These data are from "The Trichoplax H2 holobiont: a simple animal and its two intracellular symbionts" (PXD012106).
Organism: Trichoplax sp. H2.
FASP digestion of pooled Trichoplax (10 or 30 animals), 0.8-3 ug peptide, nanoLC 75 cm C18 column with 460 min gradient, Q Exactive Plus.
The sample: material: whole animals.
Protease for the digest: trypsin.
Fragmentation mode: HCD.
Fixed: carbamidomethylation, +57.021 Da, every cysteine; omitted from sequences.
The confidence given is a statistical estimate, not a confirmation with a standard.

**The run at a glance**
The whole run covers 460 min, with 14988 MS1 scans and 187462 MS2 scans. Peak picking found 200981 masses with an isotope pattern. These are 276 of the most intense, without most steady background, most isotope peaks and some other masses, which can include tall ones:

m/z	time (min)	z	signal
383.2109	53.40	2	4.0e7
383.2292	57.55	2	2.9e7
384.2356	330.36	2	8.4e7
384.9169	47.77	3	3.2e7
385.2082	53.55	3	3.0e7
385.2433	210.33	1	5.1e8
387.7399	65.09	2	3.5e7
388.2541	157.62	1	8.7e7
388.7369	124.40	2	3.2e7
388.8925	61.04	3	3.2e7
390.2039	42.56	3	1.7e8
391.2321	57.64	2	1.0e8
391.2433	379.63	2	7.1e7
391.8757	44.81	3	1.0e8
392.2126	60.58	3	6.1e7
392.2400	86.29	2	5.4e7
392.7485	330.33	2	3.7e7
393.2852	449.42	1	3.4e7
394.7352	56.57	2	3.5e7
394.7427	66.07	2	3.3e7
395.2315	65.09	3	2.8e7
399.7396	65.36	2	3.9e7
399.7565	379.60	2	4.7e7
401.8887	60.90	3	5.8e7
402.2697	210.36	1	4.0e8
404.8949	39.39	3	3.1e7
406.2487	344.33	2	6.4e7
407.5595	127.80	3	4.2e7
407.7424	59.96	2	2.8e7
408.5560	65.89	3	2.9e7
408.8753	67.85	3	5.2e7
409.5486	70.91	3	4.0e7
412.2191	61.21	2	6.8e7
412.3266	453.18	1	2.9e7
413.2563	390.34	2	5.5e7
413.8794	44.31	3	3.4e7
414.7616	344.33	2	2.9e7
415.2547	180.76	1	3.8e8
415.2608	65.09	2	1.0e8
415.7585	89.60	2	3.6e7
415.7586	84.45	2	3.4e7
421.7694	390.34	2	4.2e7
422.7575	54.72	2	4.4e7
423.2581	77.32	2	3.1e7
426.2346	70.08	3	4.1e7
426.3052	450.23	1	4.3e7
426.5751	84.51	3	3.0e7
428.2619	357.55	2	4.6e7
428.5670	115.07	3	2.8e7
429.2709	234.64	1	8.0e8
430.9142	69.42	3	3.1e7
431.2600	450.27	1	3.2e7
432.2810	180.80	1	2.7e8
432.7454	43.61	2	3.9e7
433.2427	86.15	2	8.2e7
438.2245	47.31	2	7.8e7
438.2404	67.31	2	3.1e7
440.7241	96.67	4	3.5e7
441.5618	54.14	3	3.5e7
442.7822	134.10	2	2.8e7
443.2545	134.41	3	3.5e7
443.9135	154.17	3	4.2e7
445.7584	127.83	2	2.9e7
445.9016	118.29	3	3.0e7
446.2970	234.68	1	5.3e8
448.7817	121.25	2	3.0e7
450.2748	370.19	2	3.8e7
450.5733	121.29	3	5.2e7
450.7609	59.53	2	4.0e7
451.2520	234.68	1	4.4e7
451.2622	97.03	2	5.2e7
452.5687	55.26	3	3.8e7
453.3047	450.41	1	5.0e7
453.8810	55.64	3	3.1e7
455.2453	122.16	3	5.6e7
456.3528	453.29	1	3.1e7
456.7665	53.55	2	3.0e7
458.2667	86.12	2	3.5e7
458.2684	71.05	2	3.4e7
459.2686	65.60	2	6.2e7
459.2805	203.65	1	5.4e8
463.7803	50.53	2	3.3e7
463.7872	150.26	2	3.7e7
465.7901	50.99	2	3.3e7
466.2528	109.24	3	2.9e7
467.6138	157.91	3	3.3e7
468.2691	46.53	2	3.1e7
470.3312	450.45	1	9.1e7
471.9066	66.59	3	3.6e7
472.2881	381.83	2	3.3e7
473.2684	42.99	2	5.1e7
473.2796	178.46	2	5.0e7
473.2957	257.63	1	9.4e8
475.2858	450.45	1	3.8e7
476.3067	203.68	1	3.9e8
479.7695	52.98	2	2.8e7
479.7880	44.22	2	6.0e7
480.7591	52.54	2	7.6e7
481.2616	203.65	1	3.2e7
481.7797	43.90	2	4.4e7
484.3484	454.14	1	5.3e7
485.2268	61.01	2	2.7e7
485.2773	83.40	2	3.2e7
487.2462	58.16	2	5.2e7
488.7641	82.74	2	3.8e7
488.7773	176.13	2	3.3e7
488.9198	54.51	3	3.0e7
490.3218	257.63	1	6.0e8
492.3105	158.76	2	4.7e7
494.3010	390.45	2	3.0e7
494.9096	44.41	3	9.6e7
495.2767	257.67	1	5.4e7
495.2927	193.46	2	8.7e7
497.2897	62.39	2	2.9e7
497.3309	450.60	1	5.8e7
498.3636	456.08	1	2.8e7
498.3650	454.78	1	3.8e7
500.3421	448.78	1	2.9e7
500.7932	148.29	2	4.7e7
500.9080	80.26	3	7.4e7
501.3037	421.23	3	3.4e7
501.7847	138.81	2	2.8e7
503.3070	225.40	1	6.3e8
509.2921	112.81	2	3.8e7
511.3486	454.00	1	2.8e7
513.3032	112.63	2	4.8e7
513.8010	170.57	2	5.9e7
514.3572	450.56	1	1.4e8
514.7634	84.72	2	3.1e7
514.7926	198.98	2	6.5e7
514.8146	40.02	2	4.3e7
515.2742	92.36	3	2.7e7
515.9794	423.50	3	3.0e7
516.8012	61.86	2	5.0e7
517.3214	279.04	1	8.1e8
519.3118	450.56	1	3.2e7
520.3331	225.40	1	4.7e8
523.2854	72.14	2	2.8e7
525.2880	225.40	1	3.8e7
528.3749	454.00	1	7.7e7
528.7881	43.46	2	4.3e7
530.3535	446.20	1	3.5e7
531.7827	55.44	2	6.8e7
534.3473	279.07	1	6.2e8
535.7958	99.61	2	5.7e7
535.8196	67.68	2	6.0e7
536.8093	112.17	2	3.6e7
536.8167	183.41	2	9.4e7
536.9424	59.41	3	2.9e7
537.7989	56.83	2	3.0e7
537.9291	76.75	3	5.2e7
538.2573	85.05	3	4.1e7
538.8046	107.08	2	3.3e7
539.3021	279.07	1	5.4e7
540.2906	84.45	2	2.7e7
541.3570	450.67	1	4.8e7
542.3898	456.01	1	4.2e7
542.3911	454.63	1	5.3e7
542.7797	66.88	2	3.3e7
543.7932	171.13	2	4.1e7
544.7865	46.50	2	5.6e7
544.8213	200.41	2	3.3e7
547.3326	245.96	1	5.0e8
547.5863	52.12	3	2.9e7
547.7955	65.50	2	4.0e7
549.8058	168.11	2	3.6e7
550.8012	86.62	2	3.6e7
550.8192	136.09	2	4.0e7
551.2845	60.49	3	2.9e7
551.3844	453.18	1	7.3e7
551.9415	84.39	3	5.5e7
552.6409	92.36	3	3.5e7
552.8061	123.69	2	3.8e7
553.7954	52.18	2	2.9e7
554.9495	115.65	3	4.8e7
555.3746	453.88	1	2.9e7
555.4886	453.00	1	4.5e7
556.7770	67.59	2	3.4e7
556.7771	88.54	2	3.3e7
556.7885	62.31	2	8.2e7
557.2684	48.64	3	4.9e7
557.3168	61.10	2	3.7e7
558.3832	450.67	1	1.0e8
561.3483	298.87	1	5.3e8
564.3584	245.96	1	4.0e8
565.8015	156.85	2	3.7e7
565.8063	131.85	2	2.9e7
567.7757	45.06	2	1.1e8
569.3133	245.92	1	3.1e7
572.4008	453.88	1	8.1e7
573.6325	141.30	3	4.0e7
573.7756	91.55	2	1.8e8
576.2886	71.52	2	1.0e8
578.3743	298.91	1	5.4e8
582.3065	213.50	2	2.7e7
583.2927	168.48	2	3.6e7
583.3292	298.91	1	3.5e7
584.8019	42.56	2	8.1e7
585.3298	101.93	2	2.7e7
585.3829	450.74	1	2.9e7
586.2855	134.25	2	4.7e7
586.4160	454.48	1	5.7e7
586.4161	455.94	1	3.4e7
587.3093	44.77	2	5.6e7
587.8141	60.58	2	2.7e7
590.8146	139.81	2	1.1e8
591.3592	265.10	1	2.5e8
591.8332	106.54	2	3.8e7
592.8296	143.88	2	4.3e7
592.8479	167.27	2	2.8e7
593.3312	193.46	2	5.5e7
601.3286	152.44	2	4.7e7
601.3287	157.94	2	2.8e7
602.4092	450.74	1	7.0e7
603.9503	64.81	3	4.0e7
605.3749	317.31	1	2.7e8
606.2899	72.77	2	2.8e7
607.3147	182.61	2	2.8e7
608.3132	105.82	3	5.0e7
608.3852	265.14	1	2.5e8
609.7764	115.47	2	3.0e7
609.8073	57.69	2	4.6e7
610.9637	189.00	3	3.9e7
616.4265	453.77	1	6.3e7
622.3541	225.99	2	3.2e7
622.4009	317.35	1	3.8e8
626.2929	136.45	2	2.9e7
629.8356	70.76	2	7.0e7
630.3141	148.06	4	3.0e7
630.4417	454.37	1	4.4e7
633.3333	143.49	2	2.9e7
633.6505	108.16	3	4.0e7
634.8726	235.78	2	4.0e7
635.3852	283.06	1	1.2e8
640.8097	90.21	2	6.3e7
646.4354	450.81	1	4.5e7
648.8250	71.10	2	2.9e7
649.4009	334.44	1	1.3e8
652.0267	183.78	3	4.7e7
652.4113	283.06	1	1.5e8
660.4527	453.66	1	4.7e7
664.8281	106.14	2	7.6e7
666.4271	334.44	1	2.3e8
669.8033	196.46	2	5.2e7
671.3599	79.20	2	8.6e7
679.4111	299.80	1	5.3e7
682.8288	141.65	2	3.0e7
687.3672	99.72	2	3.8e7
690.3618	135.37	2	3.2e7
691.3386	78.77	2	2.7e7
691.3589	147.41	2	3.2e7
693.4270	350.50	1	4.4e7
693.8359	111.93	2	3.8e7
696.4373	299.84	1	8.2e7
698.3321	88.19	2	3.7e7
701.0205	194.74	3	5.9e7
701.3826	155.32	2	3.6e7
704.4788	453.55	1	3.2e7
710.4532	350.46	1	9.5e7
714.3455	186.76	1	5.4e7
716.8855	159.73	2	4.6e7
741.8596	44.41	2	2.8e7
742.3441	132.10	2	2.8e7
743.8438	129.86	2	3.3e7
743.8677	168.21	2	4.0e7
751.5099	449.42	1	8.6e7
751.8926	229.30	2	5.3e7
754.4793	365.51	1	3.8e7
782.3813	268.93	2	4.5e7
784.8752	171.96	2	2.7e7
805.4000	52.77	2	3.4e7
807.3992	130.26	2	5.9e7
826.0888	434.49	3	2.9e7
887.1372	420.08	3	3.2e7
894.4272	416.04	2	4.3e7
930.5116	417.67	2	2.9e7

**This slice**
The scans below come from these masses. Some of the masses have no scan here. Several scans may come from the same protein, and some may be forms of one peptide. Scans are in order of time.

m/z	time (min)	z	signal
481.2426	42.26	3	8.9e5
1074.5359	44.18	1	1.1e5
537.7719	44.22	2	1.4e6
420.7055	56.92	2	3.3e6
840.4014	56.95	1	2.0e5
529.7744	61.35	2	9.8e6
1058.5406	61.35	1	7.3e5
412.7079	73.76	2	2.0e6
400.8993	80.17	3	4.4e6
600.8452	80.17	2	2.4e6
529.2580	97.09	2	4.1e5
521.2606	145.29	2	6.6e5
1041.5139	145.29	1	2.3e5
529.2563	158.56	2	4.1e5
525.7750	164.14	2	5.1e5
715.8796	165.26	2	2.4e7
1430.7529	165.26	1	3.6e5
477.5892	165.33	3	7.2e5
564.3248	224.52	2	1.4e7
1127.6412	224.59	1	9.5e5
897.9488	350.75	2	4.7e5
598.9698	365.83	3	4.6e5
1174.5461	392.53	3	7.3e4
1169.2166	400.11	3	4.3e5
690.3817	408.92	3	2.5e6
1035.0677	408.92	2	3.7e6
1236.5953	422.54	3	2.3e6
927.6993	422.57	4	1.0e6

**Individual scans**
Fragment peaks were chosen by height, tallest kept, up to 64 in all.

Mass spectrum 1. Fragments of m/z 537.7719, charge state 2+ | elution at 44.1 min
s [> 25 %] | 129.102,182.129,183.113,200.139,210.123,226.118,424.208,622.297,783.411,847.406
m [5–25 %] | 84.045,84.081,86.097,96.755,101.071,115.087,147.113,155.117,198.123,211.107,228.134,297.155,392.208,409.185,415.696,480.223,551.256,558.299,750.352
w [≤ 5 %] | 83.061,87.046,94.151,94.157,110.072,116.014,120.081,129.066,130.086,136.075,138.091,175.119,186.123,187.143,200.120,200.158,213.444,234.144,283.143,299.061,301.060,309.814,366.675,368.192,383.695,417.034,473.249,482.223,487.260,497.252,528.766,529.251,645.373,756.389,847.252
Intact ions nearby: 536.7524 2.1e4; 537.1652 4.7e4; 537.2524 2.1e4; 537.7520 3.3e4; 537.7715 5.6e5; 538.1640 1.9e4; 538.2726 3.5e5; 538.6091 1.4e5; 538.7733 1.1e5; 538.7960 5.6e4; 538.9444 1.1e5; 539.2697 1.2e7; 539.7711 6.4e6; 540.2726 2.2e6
Peak annotations:
175.12,y1 +R
409.19,y3 +SM(ox)
480.22,y4 +A
551.26,y5 +A
622.30,y6 +A
750.35,y7 +Q
847.41,y8 +P
424.21,y8^2
228.13,b2 +QV
487.26,y5-CH4SO
558.30,y6-CH4SO
366.68,y7-H2O^2
783.41,y8-CH4SO
392.21,y8-CH4SO^2
415.70,y8-NH3^2
210.12,b2-H2O
211.11,b2-NH3
101.07,a1
200.14,a2
528.77,prec-H2O^2
198.12,PQ-CO internal
226.12,PQ internal
297.16,PQA internal
368.19,PQAA internal
84.05,immonium Q-NH3
Peptide call: QVPQAAASM(ox)R, probability 99%
Source protein: D-3-phosphoglycerate dehydrogenase (TRIADDRAFT_37449, B3RTC6, Trichoplax adhaerens)

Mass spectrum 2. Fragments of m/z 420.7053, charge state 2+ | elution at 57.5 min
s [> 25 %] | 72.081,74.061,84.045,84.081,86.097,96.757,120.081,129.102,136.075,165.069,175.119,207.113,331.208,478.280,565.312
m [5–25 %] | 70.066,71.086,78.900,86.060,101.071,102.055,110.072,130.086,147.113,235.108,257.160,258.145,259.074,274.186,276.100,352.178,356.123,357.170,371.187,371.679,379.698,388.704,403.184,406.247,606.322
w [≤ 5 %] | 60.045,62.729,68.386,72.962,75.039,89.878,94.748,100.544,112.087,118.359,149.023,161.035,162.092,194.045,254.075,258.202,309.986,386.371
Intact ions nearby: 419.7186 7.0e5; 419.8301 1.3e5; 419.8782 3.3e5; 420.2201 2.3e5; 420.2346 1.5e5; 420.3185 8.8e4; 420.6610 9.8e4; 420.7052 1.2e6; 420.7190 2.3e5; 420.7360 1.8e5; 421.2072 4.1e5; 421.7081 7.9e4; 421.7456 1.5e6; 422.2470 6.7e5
Peak annotations:
175.12,y1 +R
274.19,y2 +V
331.21,y3 +G
478.28,y4 +F
565.31,y5 +S
276.10,b2 +M(ox)Q
257.16,y2-NH3
259.07,b2-NH3
388.70,prec-CH4SO^2
60.05,immonium S
72.08,immonium V
84.05,immonium Q-NH3
101.07,immonium Q
112.09,immonium R-NH3
120.08,immonium F
Peptide call: M(ox)QSFGVR, probability 99%
Source protein: D-3-phosphoglycerate dehydrogenase (TRIADDRAFT_37449, B3RTC6, Trichoplax adhaerens)

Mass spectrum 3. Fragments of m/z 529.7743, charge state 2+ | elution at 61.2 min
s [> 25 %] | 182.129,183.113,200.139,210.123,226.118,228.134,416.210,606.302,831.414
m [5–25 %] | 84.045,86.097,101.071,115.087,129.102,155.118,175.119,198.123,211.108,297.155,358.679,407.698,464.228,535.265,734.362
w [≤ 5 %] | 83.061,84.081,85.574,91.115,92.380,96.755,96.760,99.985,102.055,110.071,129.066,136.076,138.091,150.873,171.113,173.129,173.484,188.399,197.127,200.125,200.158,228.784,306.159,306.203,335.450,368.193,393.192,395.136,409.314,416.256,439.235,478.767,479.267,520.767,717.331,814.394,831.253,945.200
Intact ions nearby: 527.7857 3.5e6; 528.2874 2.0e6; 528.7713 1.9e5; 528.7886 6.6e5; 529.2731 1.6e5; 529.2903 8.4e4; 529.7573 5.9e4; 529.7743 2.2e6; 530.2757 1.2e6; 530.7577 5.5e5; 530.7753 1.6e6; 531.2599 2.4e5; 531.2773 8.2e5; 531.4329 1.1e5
Relative to scan 1, this peptide measures about 16.00 Da lighter. Recurring here: scan 1's b2 and y1. Moved by the same mass: that scan's y3 to 393.19, y4 to 464.23, y5 to 535.27, y6 to 606.30, y7 to 734.36.
Peak annotations:
175.12,y1 +R
306.16,y2 +M
393.19,y3 +S
464.23,y4 +A
535.27,y5 +A
606.30,y6 +A
734.36,y7 +Q
831.41,y8 +P
416.21,y8^2
228.13,b2 +QV
717.33,y7-NH3
358.68,y7-H2O^2
814.39,y8-NH3
407.70,y8-NH3^2
210.12,b2-H2O
211.11,b2-NH3
101.07,a1
200.14,a2
520.77,prec-H2O^2
197.13,VP internal
198.12,PQ-CO internal
226.12,PQ internal
297.16,PQA internal
368.19,PQAA internal
84.05,immonium Q-NH3
Peptide call: QVPQAAASMR, probability 99%
Source protein: D-3-phosphoglycerate dehydrogenase (TRIADDRAFT_37449, B3RTC6, Trichoplax adhaerens)

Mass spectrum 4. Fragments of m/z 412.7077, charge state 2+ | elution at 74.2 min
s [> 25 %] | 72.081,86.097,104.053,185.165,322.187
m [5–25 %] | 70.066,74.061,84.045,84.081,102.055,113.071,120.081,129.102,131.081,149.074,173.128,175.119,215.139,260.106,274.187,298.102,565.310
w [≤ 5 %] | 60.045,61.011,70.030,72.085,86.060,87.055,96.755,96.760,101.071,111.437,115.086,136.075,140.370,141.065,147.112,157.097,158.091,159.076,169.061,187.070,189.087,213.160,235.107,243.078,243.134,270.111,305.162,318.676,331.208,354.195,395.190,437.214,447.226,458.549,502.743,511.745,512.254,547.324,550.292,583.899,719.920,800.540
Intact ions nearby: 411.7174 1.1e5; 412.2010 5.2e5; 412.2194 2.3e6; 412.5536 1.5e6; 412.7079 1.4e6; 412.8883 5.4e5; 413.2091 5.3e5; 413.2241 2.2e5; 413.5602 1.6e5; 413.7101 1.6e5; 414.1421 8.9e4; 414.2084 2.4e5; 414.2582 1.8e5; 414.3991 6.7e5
Compared with scan 2, the neutral mass is about 16.00 Da lighter. The peaks in common include scan 2's y1, y2, y3 and y5. Moved by the same mass: that scan's b2 to 260.11.
Peak annotations:
175.12,y1 +R
274.19,y2 +V
331.21,y3 +G
565.31,y5 +SF
260.11,b2 +MQ
158.09,y1-NH3
243.08,b2-NH3
60.05,immonium S
72.08,immonium V
84.05,immonium Q-NH3
101.07,immonium Q
104.05,immonium M
120.08,immonium F
Peptide call: MQSFGVR, probability 85%
Source protein: D-3-phosphoglycerate dehydrogenase (TRIADDRAFT_37449, B3RTC6, Trichoplax adhaerens)

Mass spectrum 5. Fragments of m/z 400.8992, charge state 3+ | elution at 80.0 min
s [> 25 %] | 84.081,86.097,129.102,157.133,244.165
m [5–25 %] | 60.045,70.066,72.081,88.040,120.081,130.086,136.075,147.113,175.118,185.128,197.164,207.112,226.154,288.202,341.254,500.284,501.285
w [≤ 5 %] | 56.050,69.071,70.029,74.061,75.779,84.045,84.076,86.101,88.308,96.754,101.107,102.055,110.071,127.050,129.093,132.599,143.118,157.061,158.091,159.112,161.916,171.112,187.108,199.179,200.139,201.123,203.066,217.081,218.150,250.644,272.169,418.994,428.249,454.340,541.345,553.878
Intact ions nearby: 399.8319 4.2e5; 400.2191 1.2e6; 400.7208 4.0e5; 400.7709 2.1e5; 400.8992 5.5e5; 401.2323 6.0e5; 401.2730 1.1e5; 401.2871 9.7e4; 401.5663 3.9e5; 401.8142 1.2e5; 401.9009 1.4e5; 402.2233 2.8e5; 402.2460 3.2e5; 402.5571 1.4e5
Peak annotations:
147.11,y1 +K
74.06,y1^2
244.17,y2 +P
341.25,b3 +KVL
454.34,b4 +I
129.10,y1-H2O
130.09,y1-NH3
226.15,y2-H2O
101.11,a1
159.11,SV-CO internal
187.11,SV internal
201.12,IS internal
203.07,SD internal
60.05,immonium S
70.07,immonium P
72.08,immonium V
84.08,immonium K-NH3
86.10,immonium L/I
88.04,immonium D
Peptide call: KVLISDSVDPK, probability 85%
Source protein: D-3-phosphoglycerate dehydrogenase (TRIADDRAFT_37449, B3RTC6, Trichoplax adhaerens)

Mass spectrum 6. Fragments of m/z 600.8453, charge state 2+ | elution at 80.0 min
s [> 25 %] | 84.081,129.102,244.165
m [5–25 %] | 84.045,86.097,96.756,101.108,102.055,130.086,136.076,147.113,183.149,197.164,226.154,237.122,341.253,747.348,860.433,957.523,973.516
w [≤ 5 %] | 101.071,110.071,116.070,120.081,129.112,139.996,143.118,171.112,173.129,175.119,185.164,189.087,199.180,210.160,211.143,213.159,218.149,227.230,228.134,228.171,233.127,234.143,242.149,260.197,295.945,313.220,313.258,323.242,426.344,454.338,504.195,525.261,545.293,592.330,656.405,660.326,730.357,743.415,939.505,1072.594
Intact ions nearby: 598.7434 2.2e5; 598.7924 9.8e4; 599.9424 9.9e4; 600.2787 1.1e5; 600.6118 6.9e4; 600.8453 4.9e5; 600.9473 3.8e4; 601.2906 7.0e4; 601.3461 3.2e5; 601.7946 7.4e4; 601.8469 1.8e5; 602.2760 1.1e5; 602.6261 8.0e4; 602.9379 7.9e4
Same neutral mass as scan 5, in a different charge state and at about the same time. The peaks in common include scan 5's b3, b4, y1 and y2.
Peak annotations:
147.11,y1 +K
244.17,y2 +P
545.29,y5 +SVD
660.33,y6 +D
747.35,y7 +S
860.43,y8 +I
973.52,y9 +L
1072.59,y10 +V
228.17,b2 +KV
341.25,b3 +L
454.34,b4 +I
957.52,b9
129.10,y1-H2O
130.09,y1-NH3
226.15,y2-H2O
210.16,b2-H2O
211.14,b2-NH3
323.24,b3-H2O
939.51,b9-H2O
101.11,a1
313.26,a3
426.34,a4
592.33,prec-NH3^2
185.16,VL-CO internal
213.16,VL internal
84.08,immonium K-NH3
86.10,immonium L/I
Peptide call: KVLISDSVDPK, probability 99%
Source protein: D-3-phosphoglycerate dehydrogenase (TRIADDRAFT_37449, B3RTC6, Trichoplax adhaerens)

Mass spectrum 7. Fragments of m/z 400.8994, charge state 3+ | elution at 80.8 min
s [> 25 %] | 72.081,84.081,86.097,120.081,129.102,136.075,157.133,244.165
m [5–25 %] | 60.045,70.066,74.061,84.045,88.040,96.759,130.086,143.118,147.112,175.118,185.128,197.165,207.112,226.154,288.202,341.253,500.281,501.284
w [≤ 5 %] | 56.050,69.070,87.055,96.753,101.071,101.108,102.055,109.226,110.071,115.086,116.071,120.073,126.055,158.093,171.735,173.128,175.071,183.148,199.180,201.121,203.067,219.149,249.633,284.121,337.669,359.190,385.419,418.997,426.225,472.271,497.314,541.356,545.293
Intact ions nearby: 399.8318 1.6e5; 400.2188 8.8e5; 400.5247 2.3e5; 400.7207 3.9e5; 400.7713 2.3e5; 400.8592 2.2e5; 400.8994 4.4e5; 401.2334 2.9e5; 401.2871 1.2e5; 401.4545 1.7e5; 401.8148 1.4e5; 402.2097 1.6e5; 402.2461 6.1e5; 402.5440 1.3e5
Same neutral mass as scan 6, in a different charge state. The peaks in common include scan 6's b3, y1, y2 and y5.
Peak annotations:
147.11,y1 +K
74.06,y1^2
244.17,y2 +P
359.19,y3 +D
545.29,y5 +SV
341.25,b3 +KVL
129.10,y1-H2O
130.09,y1-NH3
226.15,y2-H2O
101.11,a1
60.05,immonium S
70.07,immonium P
72.08,immonium V
84.08,immonium K-NH3
86.10,immonium L/I
88.04,immonium D
Peptide call: KVLISDSVDPK, probability 95%
Source protein: D-3-phosphoglycerate dehydrogenase (TRIADDRAFT_37449, B3RTC6, Trichoplax adhaerens)

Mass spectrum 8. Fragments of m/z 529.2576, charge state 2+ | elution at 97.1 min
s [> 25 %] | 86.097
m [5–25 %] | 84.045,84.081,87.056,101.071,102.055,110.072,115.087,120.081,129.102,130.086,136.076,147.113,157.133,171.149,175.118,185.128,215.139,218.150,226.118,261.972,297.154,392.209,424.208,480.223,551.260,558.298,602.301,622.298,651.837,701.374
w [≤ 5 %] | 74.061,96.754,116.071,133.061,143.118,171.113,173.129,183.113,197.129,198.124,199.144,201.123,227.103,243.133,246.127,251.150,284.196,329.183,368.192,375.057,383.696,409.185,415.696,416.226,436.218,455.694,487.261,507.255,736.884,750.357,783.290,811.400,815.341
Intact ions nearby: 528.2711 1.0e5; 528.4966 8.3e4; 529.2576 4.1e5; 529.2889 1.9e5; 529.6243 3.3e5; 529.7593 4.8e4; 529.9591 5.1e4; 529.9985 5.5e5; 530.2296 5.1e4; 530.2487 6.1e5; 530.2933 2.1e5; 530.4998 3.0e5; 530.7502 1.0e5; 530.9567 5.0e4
Against scan 1, this peptide measures about 17.03 Da lighter. Recurring here: scan 1's y1, y3, y4, y5, y6, y7 and y8^2.
Peak annotations:
175.12,y1 +R
409.19,y3 +SM(ox)
480.22,y4 +A
551.26,y5 +A
622.30,y6 +A
750.36,y7 +Q
424.21,y8^2 +P
436.22,b4
507.26,b5 +A
416.23,y4-CH4SO
487.26,y5-CH4SO
558.30,y6-CH4SO
392.21,y8-CH4SO^2
415.70,y8-NH3^2
84.05,a1
183.11,a2
101.07,immonium Q
Peptide call: (pyro)-QVPQAAASM(ox)R, probability 99%
Source protein: D-3-phosphoglycerate dehydrogenase (TRIADDRAFT_37449, B3RTC6, Trichoplax adhaerens)

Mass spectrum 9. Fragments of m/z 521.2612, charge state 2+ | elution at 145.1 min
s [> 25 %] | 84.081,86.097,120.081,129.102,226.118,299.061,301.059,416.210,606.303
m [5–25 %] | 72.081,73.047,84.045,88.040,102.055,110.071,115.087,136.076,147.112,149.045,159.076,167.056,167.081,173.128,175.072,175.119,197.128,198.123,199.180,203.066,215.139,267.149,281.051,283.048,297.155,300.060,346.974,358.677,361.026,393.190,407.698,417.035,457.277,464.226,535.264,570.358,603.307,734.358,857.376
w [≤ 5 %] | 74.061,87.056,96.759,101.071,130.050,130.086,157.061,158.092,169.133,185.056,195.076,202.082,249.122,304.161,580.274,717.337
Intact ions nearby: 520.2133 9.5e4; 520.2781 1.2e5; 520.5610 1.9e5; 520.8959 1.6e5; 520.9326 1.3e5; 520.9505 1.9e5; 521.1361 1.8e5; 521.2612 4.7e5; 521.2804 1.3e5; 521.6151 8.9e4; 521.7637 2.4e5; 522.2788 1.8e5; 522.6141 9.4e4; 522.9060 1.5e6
Against scan 8, this peptide measures about 15.99 Da lighter. The peaks in common include scan 8's y1. Moved by the same mass: scan 8's y3 to 393.19, y4 to 464.23, y5 to 535.26, y6 to 606.30, y7 to 734.36.
Peak annotations:
175.12,y1 +R
393.19,y3 +SM
464.23,y4 +A
535.26,y5 +A
606.30,y6 +A
734.36,y7 +Q
416.21,y8^2 +P
158.09,y1-NH3
717.34,y7-NH3
358.68,y7-H2O^2
407.70,y8-NH3^2
84.05,a1
297.16,PQA internal
72.08,immonium V
101.07,immonium Q
Peptide call: (pyro)-QVPQAAASMR, probability 99%
Source protein: D-3-phosphoglycerate dehydrogenase (TRIADDRAFT_37449, B3RTC6, Trichoplax adhaerens)

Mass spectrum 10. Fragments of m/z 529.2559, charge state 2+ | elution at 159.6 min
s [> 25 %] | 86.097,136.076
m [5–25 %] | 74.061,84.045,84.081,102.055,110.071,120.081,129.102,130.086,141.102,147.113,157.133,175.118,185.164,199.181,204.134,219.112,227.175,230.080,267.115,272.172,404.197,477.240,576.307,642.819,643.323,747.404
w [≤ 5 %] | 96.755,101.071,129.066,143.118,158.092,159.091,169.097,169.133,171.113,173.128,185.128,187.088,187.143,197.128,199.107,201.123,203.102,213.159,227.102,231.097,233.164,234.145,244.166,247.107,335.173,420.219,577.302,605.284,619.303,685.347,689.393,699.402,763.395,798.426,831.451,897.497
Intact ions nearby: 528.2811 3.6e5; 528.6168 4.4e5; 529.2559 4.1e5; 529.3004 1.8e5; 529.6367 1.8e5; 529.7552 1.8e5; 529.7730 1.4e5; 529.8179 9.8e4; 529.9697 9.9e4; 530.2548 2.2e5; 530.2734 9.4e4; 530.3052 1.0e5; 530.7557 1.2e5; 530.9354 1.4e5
Peak annotations:
147.11,y1 +K
204.13,y2 +G
335.17,y3 +M
577.30,y5 +EL
747.40,y7 +GI
129.10,y1-H2O
130.09,y1-NH3
247.11,b2-CH4SO
84.05,immonium E-H2O
84.08,immonium K-NH3
86.10,immonium L/I
102.06,immonium E
136.08,immonium Y
Peptide call: YM(ox)GIELMGK, probability 99%
Source protein: D-3-phosphoglycerate dehydrogenase (TRIADDRAFT_37449, B3RTC6, Trichoplax adhaerens)

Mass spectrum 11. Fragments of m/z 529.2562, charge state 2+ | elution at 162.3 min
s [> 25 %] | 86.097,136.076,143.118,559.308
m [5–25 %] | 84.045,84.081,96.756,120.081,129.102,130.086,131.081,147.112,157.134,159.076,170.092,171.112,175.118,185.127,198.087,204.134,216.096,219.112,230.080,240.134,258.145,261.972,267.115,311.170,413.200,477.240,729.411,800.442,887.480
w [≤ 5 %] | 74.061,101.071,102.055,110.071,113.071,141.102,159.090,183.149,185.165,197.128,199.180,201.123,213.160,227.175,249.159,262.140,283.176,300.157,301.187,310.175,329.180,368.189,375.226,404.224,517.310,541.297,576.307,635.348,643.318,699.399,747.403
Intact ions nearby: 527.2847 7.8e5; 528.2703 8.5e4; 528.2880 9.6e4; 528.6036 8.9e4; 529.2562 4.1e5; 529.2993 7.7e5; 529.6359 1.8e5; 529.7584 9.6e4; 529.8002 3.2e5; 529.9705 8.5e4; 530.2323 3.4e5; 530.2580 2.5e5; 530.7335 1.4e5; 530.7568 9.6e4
Same precursor as scan 10, but 3 min later. Shared peaks include that scan's y1, y2 and y7.
Peak annotations:
147.11,y1 +K
204.13,y2 +G
747.40,y7
129.10,y1-H2O
130.09,y1-NH3
300.16,GIE internal
84.05,immonium E-H2O
84.08,immonium K-NH3
86.10,immonium L/I
102.06,immonium E
136.08,immonium Y
Peptide call: YM(ox)GIELMGK, probability 75%; or YMGIELM(ox)GK, probability 10%
Source protein: D-3-phosphoglycerate dehydrogenase (TRIADDRAFT_37449, B3RTC6, Trichoplax adhaerens)
Likely co-fragmented peptide: GLSAGIPSLDK/2 at m/z 529.30, with b2 171.11, b3 258.15, y2 262.14, b4 329.18, y3 375.23, y5 559.31, y7 729.41, y9 887.48

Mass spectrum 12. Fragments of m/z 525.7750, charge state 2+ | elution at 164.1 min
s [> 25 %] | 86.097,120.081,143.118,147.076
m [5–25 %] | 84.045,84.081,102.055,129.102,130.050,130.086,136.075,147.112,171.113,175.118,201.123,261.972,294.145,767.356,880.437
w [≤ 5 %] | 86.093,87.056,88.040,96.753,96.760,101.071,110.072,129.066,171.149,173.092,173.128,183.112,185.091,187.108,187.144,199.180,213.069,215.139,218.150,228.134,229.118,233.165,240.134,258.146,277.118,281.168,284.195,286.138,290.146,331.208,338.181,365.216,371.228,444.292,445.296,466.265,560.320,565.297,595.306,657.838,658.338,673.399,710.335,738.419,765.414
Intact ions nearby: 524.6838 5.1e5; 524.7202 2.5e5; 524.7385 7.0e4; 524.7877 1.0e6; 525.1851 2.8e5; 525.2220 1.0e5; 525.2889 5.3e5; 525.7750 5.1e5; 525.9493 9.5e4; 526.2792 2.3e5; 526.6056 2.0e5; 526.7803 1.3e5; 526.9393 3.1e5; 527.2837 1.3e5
Peak annotations:
147.11,y1 +K
218.15,y2 +A
365.22,y3 +F
466.27,y4 +T
595.31,y5 +E
710.34,y6 +D
767.36,y7 +G
880.44,y8 +L
171.11,b2 +GL
284.20,b3 +L
129.10,y1-H2O
130.09,y1-NH3
201.12,y2-NH3
143.12,a2
286.14,LGD internal
84.05,immonium E-H2O
84.08,immonium K-NH3
86.10,immonium L/I
88.04,immonium D
102.06,immonium E
120.08,immonium F
Peptide call: GLLGDETFAK, probability 99%
Source protein: D-3-phosphoglycerate dehydrogenase (TRIADDRAFT_37449, B3RTC6, Trichoplax adhaerens)

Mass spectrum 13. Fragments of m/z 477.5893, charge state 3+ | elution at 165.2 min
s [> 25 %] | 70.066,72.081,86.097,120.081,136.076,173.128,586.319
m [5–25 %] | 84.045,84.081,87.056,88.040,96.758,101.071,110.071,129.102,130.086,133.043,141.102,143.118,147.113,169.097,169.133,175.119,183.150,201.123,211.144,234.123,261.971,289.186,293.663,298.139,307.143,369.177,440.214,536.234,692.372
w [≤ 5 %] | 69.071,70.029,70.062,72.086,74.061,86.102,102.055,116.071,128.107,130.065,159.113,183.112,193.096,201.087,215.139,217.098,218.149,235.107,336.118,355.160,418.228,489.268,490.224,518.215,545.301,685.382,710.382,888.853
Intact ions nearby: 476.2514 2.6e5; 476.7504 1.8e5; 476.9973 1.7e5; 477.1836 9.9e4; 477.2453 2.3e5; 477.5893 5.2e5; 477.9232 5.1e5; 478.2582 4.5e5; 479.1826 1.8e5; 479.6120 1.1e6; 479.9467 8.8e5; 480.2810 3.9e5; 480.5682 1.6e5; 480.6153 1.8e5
Peak annotations:
147.11,y1 +K
74.06,y1^2
218.15,y2 +A
289.19,y3 +A
418.23,y4 +E
489.27,y5 +A
586.32,y6 +P
293.66,y6^2
685.38,y7 +V
201.12,b2 +TV
536.23,b5 +GYD
129.10,y1-H2O
130.09,y1-NH3
183.11,b2-H2O
173.13,a2
141.10,PA-CO internal
169.10,PA internal
183.15,PI-CO internal
201.09,AE internal
211.14,PI internal
298.14,PAE internal
336.12,GYD internal
369.18,PAEA internal
440.21,PAEAA internal
70.07,immonium P
72.08,immonium V
84.05,immonium E-H2O
84.08,immonium K-NH3
86.10,immonium L/I
88.04,immonium D
102.06,immonium E
136.08,immonium Y
Peptide call: TVGYDPIVPAEAAK, probability 99%
Source protein: D-3-phosphoglycerate dehydrogenase (TRIADDRAFT_37449, B3RTC6, Trichoplax adhaerens)

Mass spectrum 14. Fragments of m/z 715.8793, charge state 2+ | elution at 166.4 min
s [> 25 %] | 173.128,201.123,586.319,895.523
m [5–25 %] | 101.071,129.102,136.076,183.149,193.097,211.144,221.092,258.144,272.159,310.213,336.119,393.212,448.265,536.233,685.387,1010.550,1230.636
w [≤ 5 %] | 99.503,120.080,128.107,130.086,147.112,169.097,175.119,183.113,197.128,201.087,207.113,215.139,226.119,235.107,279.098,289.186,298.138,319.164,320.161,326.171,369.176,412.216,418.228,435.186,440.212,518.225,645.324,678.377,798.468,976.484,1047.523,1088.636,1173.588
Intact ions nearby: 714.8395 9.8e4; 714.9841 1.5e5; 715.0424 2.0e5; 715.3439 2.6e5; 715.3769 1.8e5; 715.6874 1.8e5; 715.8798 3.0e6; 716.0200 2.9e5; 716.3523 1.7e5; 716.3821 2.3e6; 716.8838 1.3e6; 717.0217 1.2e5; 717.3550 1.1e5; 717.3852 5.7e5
The same neutral mass as scan 13, at another charge. Recurring here: scan 13's b2, b5, y1, y3, y4, y6 and y7.
Peak annotations:
147.11,y1 +K
289.19,y3 +AA
418.23,y4 +E
586.32,y6 +PA
685.39,y7 +V
798.47,y8 +I
895.52,y9 +P
448.27,y9^2
1010.55,y10 +D
1230.64,y12 +GY
201.12,b2 +TV
258.14,b3 +G
536.23,b5 +YD
129.10,y1-H2O
130.09,y1-NH3
272.16,y3-NH3
183.11,b2-H2O
518.23,b5-H2O
173.13,a2
169.10,PA internal
183.15,PI-CO internal
193.10,GY-CO internal
197.13,VP internal
201.09,AE internal
211.14,PI internal
221.09,GY internal
279.10,YD internal
298.14,PAE internal
310.21,PIV internal
320.16,VGY internal
326.17,DPI internal
336.12,GYD internal
369.18,PAEA internal
435.19,VGYD internal
440.21,PAEAA internal
136.08,immonium Y
Peptide call: TVGYDPIVPAEAAK, probability 99%
Source protein: D-3-phosphoglycerate dehydrogenase (TRIADDRAFT_37449, B3RTC6, Trichoplax adhaerens)

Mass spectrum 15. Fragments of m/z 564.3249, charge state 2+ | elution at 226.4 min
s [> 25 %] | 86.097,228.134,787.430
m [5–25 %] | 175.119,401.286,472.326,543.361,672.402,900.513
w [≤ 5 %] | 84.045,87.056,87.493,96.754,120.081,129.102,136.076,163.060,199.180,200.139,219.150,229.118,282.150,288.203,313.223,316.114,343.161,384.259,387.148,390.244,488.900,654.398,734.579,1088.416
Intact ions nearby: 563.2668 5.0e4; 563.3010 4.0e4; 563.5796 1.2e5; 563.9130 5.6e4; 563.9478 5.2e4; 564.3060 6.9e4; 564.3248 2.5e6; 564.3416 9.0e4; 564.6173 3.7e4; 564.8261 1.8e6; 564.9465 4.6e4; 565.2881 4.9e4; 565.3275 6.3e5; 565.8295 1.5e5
Peak annotations:
175.12,y1 +R
288.20,y2 +L
401.29,y3 +L
472.33,y4 +A
543.36,y5 +A
672.40,y6 +E
787.43,y7 +D
900.51,y8 +I
228.13,b3 +GGI
384.26,y3-NH3
654.40,y6-H2O
87.06,a2
200.14,a3
229.12,ID internal
316.11,DEA internal
387.15,DEAA internal
84.05,immonium E-H2O
86.10,immonium L/I
Peptide call: GGIIDEAALLR, probability 99%
Source protein: D-3-phosphoglycerate dehydrogenase (TRIADDRAFT_37449, B3RTC6, Trichoplax adhaerens)

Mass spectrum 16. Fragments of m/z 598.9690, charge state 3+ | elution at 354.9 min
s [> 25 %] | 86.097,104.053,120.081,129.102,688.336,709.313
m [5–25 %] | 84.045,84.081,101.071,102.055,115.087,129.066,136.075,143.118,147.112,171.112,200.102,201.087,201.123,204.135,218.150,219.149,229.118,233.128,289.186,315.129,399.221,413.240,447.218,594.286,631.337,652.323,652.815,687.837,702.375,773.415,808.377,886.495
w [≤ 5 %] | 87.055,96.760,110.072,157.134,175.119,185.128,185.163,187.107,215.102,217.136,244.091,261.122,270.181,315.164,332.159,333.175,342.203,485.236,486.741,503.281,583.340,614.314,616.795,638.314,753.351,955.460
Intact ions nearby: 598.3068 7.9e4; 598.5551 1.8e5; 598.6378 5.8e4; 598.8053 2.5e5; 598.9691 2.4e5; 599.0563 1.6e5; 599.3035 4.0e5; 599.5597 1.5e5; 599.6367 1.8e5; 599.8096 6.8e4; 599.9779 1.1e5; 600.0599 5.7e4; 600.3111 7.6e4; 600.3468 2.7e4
Peak annotations:
147.11,y1 +K
204.14,y2 +G
333.18,y3 +E
447.22,y4 +N
594.29,y5 +F
709.31,y6 +D
808.38,y7 +V
171.11,b2 +VA
270.18,b3 +V
399.22,b4 +E
583.34,b6 +IA
129.10,y1-H2O
187.11,y2-NH3
315.16,y3-H2O
143.12,a2
157.13,IA-CO internal
185.13,IA internal
201.09,AE internal
201.12,VE-CO internal
215.10,VD internal
229.12,VE internal
244.09,NE internal
342.20,VEI internal
413.24,AVEI internal
84.05,immonium E-H2O
84.08,immonium K-NH3
86.10,immonium L/I
87.06,immonium N
101.07,immonium Q
102.06,immonium E
120.08,immonium F
Peptide call: VAVEIAEQFVDFNEGK, probability 99%
Source protein: D-3-phosphoglycerate dehydrogenase (TRIADDRAFT_37449, B3RTC6, Trichoplax adhaerens)

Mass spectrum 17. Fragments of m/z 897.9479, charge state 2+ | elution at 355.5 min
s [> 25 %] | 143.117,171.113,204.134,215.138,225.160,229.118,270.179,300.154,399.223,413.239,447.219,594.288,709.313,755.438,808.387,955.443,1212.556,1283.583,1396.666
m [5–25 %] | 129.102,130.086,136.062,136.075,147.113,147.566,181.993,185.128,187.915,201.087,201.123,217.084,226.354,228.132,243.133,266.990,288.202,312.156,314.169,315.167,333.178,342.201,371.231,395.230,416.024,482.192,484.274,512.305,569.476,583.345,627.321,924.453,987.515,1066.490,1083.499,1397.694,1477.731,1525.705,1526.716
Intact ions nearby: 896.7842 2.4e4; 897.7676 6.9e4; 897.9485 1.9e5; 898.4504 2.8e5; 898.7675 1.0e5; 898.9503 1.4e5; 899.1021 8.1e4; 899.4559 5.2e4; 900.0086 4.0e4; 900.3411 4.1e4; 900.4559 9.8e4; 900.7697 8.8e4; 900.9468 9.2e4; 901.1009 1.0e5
Same neutral mass as scan 16, at another charge. The peaks in common include that scan's b6, y1, y2, y3, y4, y5, y6 and y7.
Peak annotations:
147.11,y1 +K
204.13,y2 +G
333.18,y3 +E
447.22,y4 +N
594.29,y5 +F
709.31,y6 +D
808.39,y7 +V
955.44,y8 +F
1083.50,y9 +Q
1212.56,y10 +E
1283.58,y11 +A
1396.67,y12 +I
1525.71,y13 +E
171.11,b2 +VA
270.18,b3 +V
399.22,b4 +E
512.31,b5 +I
583.35,b6 +A
987.52,b9 +EQF
129.10,y1-H2O
130.09,y1-NH3
315.17,y3-H2O
1066.49,y9-NH3
143.12,a2
371.23,a4
185.13,IA internal
201.09,AE internal
201.12,VE-CO internal
215.14,EI-CO internal
229.12,VE internal
243.13,EI internal
300.15,AVE internal
314.17,EIA internal
342.20,VEI internal
413.24,AVEI internal
1526.72,y13+i
Peptide call: VAVEIAEQFVDFNEGK, probability 99%
Source protein: D-3-phosphoglycerate dehydrogenase (TRIADDRAFT_37449, B3RTC6, Trichoplax adhaerens)

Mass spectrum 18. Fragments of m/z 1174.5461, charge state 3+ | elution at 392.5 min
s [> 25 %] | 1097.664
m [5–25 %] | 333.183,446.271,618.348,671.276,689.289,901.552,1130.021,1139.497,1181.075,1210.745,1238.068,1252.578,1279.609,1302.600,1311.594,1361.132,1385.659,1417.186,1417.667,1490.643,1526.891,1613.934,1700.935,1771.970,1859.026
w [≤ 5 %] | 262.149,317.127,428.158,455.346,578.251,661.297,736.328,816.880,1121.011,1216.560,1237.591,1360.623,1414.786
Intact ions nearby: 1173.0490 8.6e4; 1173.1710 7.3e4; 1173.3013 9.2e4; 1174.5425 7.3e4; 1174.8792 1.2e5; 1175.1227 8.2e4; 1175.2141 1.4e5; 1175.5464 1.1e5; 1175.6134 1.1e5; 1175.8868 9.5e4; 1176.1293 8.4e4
Peak annotations:
618.35,y5
816.88,y14^2
1130.02,y21^2
1237.59,y23^2 +NT
1417.19,y26^2 +IVM(ox)
689.29,b7
1360.62,b13
1417.67,b14 +G
1121.01,y21-H2O^2
1302.60,y24-NH3^2
671.28,b7-H2O
661.30,a7
317.13,CGV internal
Peptide call: AATECGVIVM(ox)NTPGGNTLSAAEHTCTLMVCLAR, probability 40%; or AATECGVIVMNTPGGNTLSAAEHTCTLM(ox)VCLAR, probability 20%
Source protein: D-3-phosphoglycerate dehydrogenase (TRIADDRAFT_37449, B3RTC6, Trichoplax adhaerens), if the peptide is right
Likely co-fragmented peptide: SQFQSASSSTQIPVGLITAIASR/2 at m/z 1175.12, with y2 262.15, y4 446.27, b7 736.33, y9 901.55, y11 1097.66, b11 1139.50, b12 1252.58, y15 1526.89, y16 1613.93, y19 1859.03

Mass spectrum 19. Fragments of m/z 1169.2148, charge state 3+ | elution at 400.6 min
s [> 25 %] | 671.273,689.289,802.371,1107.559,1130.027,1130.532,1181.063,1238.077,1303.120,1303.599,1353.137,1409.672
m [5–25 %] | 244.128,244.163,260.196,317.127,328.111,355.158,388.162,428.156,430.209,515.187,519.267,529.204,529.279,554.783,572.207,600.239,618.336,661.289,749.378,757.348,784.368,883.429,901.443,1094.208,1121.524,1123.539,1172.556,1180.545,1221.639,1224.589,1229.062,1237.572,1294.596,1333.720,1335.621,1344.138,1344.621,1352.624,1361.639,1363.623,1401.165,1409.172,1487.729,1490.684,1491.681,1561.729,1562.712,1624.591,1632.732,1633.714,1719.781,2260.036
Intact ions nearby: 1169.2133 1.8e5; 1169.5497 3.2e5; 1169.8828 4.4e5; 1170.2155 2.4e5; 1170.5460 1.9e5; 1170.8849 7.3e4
Peak annotations:
519.27,y4
618.34,y5 +V
749.38,y6 +M
1123.54,y9 +CTL
1224.59,y10 +T
1361.64,y11 +H
1490.68,y12 +E
1561.73,y13 +A
1632.73,y14 +A
1719.78,y15 +S
1130.03,y21^2
1180.55,y22^2 +T
1237.57,y23^2 +N
1352.62,y25^2 +VM
1409.17,y26^2 +I
244.13,b3 +AAT
689.29,b7
802.37,b8 +I
901.44,b9 +V
1344.62,b13
1121.52,y21-NH3^2
1229.06,y23-NH3^2
1294.60,y24-NH3^2
1344.14,y25-NH3^2
355.16,b4-H2O
515.19,b5-H2O
572.21,b6-H2O
671.27,b7-H2O
784.37,b8-H2O
883.43,b9-H2O
317.13,CGV internal
430.21,CGVI internal
1130.53,y21^2+i
1238.08,y23^2+i
1409.67,y26^2+i
Peptide call: AATECGVIVMNTPGGNTLSAAEHTCTLMVCLAR, probability 99%
Source protein: D-3-phosphoglycerate dehydrogenase (TRIADDRAFT_37449, B3RTC6, Trichoplax adhaerens)

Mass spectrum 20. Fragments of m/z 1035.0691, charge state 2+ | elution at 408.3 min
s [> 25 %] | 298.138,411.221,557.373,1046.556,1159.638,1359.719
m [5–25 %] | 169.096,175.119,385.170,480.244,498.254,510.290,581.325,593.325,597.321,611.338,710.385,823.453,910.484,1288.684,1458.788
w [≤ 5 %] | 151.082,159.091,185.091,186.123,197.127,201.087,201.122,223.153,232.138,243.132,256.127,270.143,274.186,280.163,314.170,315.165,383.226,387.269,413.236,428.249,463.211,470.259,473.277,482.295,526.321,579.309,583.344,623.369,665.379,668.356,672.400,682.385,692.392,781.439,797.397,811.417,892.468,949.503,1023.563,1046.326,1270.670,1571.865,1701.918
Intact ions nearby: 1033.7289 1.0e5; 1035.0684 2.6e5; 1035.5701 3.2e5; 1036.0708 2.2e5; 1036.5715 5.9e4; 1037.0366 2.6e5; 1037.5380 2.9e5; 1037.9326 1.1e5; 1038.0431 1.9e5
Peak annotations:
175.12,y1 +R
274.19,y2 +V
387.27,y3 +I
557.37,y5 +GL
672.40,y6 +D
949.50,y8 +NY
1046.56,y9 +P
1159.64,y10 +I
1288.68,y11 +E
1359.72,y12 +A
1458.79,y13 +V
1571.87,y14 +L
201.12,b2 +LS
498.25,b5 +PAE
611.34,b6 +L
781.44,b8 +VA
910.48,b9 +E
1023.56,b10 +I
1270.67,y11-H2O
280.16,b3-H2O
480.24,b5-H2O
593.33,b6-H2O
692.39,b7-H2O
892.47,b9-H2O
470.26,a5
583.34,a6
169.10,PA internal
185.09,SP internal
201.09,AE internal
243.13,EL internal
256.13,SPA internal
298.14,PAE internal
314.17,AEL internal
385.17,SPAE internal
411.22,PAEL internal
413.24,AELV internal
510.29,PAELV internal
581.33,PAELVA internal
Peptide call: LSPAELVAEIPNYDGLIVR, probability 99%
Source protein: D-3-phosphoglycerate dehydrogenase (TRIADDRAFT_37449, B3RTC6, Trichoplax adhaerens)

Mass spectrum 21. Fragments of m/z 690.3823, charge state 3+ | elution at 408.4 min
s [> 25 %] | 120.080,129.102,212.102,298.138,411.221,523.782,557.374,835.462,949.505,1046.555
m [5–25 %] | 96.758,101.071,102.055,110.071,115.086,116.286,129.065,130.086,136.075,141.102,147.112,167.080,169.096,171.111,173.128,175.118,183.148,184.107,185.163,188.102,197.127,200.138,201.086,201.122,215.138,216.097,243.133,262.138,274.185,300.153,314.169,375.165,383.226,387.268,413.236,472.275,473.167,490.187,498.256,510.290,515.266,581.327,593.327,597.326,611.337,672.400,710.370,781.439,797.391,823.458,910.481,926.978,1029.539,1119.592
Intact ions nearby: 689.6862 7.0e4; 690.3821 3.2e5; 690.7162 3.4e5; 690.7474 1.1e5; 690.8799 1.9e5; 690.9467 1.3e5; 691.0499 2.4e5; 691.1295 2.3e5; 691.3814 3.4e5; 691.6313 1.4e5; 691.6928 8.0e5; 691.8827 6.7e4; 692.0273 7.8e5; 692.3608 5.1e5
The same neutral mass as scan 20, at another charge and at about the same time. Shared peaks include that scan's b9, y1, y2, y3, y5, y6, y8 and y9.
Peak annotations:
175.12,y1 +R
274.19,y2 +V
387.27,y3 +I
557.37,y5 +GL
672.40,y6 +D
835.46,y7 +Y
949.51,y8 +N
1046.56,y9 +P
523.78,y9^2
201.12,b2 +LS
498.26,b5 +PAE
611.34,b6 +L
781.44,b8 +VA
910.48,b9 +E
1029.54,y9-NH3
515.27,y9-NH3^2
593.33,b6-H2O
173.13,a2
141.10,PA-CO internal
169.10,PA internal
171.11,VA internal
184.11,PN-CO internal
201.09,AE internal
212.10,PN internal
215.14,EL-CO internal
243.13,EL internal
298.14,PAE internal
300.15,VAE internal
314.17,AEL internal
375.17,PNY internal
411.22,PAEL internal
413.24,AELV internal
490.19,PNYD internal
510.29,PAELV internal
581.33,PAELVA internal
102.06,immonium E
136.08,immonium Y
Peptide call: LSPAELVAEIPNYDGLIVR, probability 99%
Source protein: D-3-phosphoglycerate dehydrogenase (TRIADDRAFT_37449, B3RTC6, Trichoplax adhaerens)

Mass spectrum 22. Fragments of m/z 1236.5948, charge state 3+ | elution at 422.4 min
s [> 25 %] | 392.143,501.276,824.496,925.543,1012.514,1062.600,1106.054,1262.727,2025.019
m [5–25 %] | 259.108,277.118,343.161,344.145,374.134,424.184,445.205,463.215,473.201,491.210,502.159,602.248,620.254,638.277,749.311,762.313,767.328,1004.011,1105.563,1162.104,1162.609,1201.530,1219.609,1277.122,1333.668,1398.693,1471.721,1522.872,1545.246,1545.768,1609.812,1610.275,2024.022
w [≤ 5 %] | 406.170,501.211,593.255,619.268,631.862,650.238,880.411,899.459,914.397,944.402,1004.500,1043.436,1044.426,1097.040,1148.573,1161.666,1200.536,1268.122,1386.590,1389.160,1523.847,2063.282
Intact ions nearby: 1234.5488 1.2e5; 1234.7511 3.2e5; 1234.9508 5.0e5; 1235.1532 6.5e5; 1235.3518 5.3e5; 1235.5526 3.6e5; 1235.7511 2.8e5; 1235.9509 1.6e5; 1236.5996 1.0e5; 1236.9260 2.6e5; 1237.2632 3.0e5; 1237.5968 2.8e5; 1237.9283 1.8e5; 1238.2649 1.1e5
Peak annotations:
501.28,y4
824.50,y7 +PLI
925.54,y8 +T
1062.60,y9 +H
1161.67,y10 +V
1262.73,y11 +T
631.86,y11^2
1522.87,y13 +FI
899.46,y15^2 +CD
2024.02,y17 +PE
1012.51,y17^2
1105.56,y18^2 +W
1162.10,y19^2 +L
1219.61,y20^2 +D
277.12,b2 +EF
392.14,b3 +D
491.21,b4 +V
620.25,b5 +E
767.33,b6 +F
914.40,b7 +F
1043.44,b8 +E
1004.01,y17-NH3^2
1097.04,y18-NH3^2
1268.12,y21-NH3^2
259.11,b2-H2O
374.13,b3-H2O
473.20,b4-H2O
602.25,b5-H2O
749.31,b6-H2O
463.22,a4
343.16,LND internal
344.15,DVE internal
424.18,EFF internal
502.16,PECD internal
762.31,PECDFI internal
2025.02,y17+i
Peptide call: EFDVEFFELNDLWPECDFITVHTPLIPQTR, probability 99%
Source protein: D-3-phosphoglycerate dehydrogenase (TRIADDRAFT_37449, B3RTC6, Trichoplax adhaerens)

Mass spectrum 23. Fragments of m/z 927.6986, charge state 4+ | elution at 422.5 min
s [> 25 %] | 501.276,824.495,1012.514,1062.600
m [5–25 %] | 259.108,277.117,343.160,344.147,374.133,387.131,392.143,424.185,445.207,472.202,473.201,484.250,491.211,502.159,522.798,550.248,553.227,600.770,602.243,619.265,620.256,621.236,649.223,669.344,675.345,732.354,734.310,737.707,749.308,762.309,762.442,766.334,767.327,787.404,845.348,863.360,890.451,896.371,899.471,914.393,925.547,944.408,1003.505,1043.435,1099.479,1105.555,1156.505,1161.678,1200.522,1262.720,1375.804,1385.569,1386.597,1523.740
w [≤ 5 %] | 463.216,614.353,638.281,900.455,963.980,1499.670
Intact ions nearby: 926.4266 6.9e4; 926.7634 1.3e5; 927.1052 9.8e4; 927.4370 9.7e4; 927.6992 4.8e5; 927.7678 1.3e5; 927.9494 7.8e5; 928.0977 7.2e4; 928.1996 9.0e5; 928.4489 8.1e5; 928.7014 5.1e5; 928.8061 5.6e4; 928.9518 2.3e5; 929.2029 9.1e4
The same neutral mass as scan 22, at another charge and at about the same time. Shared peaks include scan 22's y7, y8, y9, y10, y11, y15^2, y17^2 and y18^2.
Peak annotations:
501.28,y4
614.35,y5 +I
824.50,y7 +PL
925.55,y8 +T
1062.60,y9 +H
1161.68,y10 +V
1262.72,y11 +T
1375.80,y12 +I
899.47,y15^2 +CDF
963.98,y16^2 +E
1012.51,y17^2 +P
675.35,y17^3
1105.56,y18^2 +W
277.12,b2 +EF
392.14,b3 +D
491.21,b4 +V
620.26,b5 +E
767.33,b6 +F
914.39,b7 +F
1043.44,b8 +E
1156.51,b9 +L
1385.57,b11 +ND
484.25,y4-NH3
522.80,y9-H2O^2
890.45,y15-H2O^2
1003.51,y17-H2O^2
259.11,b2-H2O
374.13,b3-H2O
473.20,b4-H2O
602.24,b5-H2O
749.31,b6-H2O
896.37,b7-H2O
463.22,a4
343.16,LND internal
344.15,DVE internal
387.13,PEC internal
424.19,EFF internal
472.20,ELND internal
502.16,PECD internal
553.23,EFFE internal
649.22,PECDF internal
762.31,PECDFI internal
Peptide call: EFDVEFFELNDLWPECDFITVHTPLIPQTR, probability 99%
Source protein: D-3-phosphoglycerate dehydrogenase (TRIADDRAFT_37449, B3RTC6, Trichoplax adhaerens)

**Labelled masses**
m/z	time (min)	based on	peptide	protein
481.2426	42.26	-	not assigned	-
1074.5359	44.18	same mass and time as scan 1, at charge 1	QVPQAAASM(ox)R	D-3-phosphoglycerate dehydrogenase (B3RTC6)
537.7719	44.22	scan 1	QVPQAAASM(ox)R	D-3-phosphoglycerate dehydrogenase (B3RTC6)
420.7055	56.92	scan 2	M(ox)QSFGVR	D-3-phosphoglycerate dehydrogenase (B3RTC6)
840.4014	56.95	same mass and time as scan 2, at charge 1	M(ox)QSFGVR	D-3-phosphoglycerate dehydrogenase (B3RTC6)
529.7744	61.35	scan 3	QVPQAAASMR	D-3-phosphoglycerate dehydrogenase (B3RTC6)
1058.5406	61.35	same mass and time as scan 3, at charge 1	QVPQAAASMR	D-3-phosphoglycerate dehydrogenase (B3RTC6)
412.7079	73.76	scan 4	MQSFGVR	D-3-phosphoglycerate dehydrogenase (B3RTC6)
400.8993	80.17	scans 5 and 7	KVLISDSVDPK	D-3-phosphoglycerate dehydrogenase (B3RTC6)
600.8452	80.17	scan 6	KVLISDSVDPK	D-3-phosphoglycerate dehydrogenase (B3RTC6)
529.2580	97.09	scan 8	(pyro)-QVPQAAASM(ox)R	D-3-phosphoglycerate dehydrogenase (B3RTC6)
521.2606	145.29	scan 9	(pyro)-QVPQAAASMR	D-3-phosphoglycerate dehydrogenase (B3RTC6)
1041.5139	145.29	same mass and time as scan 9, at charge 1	(pyro)-QVPQAAASMR	D-3-phosphoglycerate dehydrogenase (B3RTC6)
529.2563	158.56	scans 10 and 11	YM(ox)GIELMGK	D-3-phosphoglycerate dehydrogenase (B3RTC6)
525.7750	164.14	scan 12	GLLGDETFAK	D-3-phosphoglycerate dehydrogenase (B3RTC6)
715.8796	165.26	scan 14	TVGYDPIVPAEAAK	D-3-phosphoglycerate dehydrogenase (B3RTC6)
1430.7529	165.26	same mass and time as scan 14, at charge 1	TVGYDPIVPAEAAK	D-3-phosphoglycerate dehydrogenase (B3RTC6)
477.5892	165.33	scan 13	TVGYDPIVPAEAAK	D-3-phosphoglycerate dehydrogenase (B3RTC6)
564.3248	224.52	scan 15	GGIIDEAALLR	D-3-phosphoglycerate dehydrogenase (B3RTC6)
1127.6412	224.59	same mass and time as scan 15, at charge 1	GGIIDEAALLR	D-3-phosphoglycerate dehydrogenase (B3RTC6)
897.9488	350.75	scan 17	VAVEIAEQFVDFNEGK	D-3-phosphoglycerate dehydrogenase (B3RTC6)
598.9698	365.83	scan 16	VAVEIAEQFVDFNEGK	D-3-phosphoglycerate dehydrogenase (B3RTC6)
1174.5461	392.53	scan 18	AATECGVIVM(ox)NTPGGNTLSAAEHTCTLMVCLAR (only a guess)	D-3-phosphoglycerate dehydrogenase (B3RTC6), if the peptide is right
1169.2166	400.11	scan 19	AATECGVIVMNTPGGNTLSAAEHTCTLMVCLAR	D-3-phosphoglycerate dehydrogenase (B3RTC6)
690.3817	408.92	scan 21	LSPAELVAEIPNYDGLIVR	D-3-phosphoglycerate dehydrogenase (B3RTC6)
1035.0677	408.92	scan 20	LSPAELVAEIPNYDGLIVR	D-3-phosphoglycerate dehydrogenase (B3RTC6)
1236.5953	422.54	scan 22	EFDVEFFELNDLWPECDFITVHTPLIPQTR	D-3-phosphoglycerate dehydrogenase (B3RTC6)
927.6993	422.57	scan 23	EFDVEFFELNDLWPECDFITVHTPLIPQTR	D-3-phosphoglycerate dehydrogenase (B3RTC6)

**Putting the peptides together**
- Scans 1, 2, 3, 4, 5, 6, 7, 8, 9, 10, 11, 12, 13, 14, 15, 16, 17, 19, 20, 21, 22 and 23: 11 peptides of D-3-phosphoglycerate dehydrogenase (TRIADDRAFT_37449, B3RTC6, Trichoplax adhaerens). These scans cover residues 6-16, 34-52, 85-127, 136-144, 162-222, 235-245 and 293-308 of its 520 residues. Scan 18 may belong here too.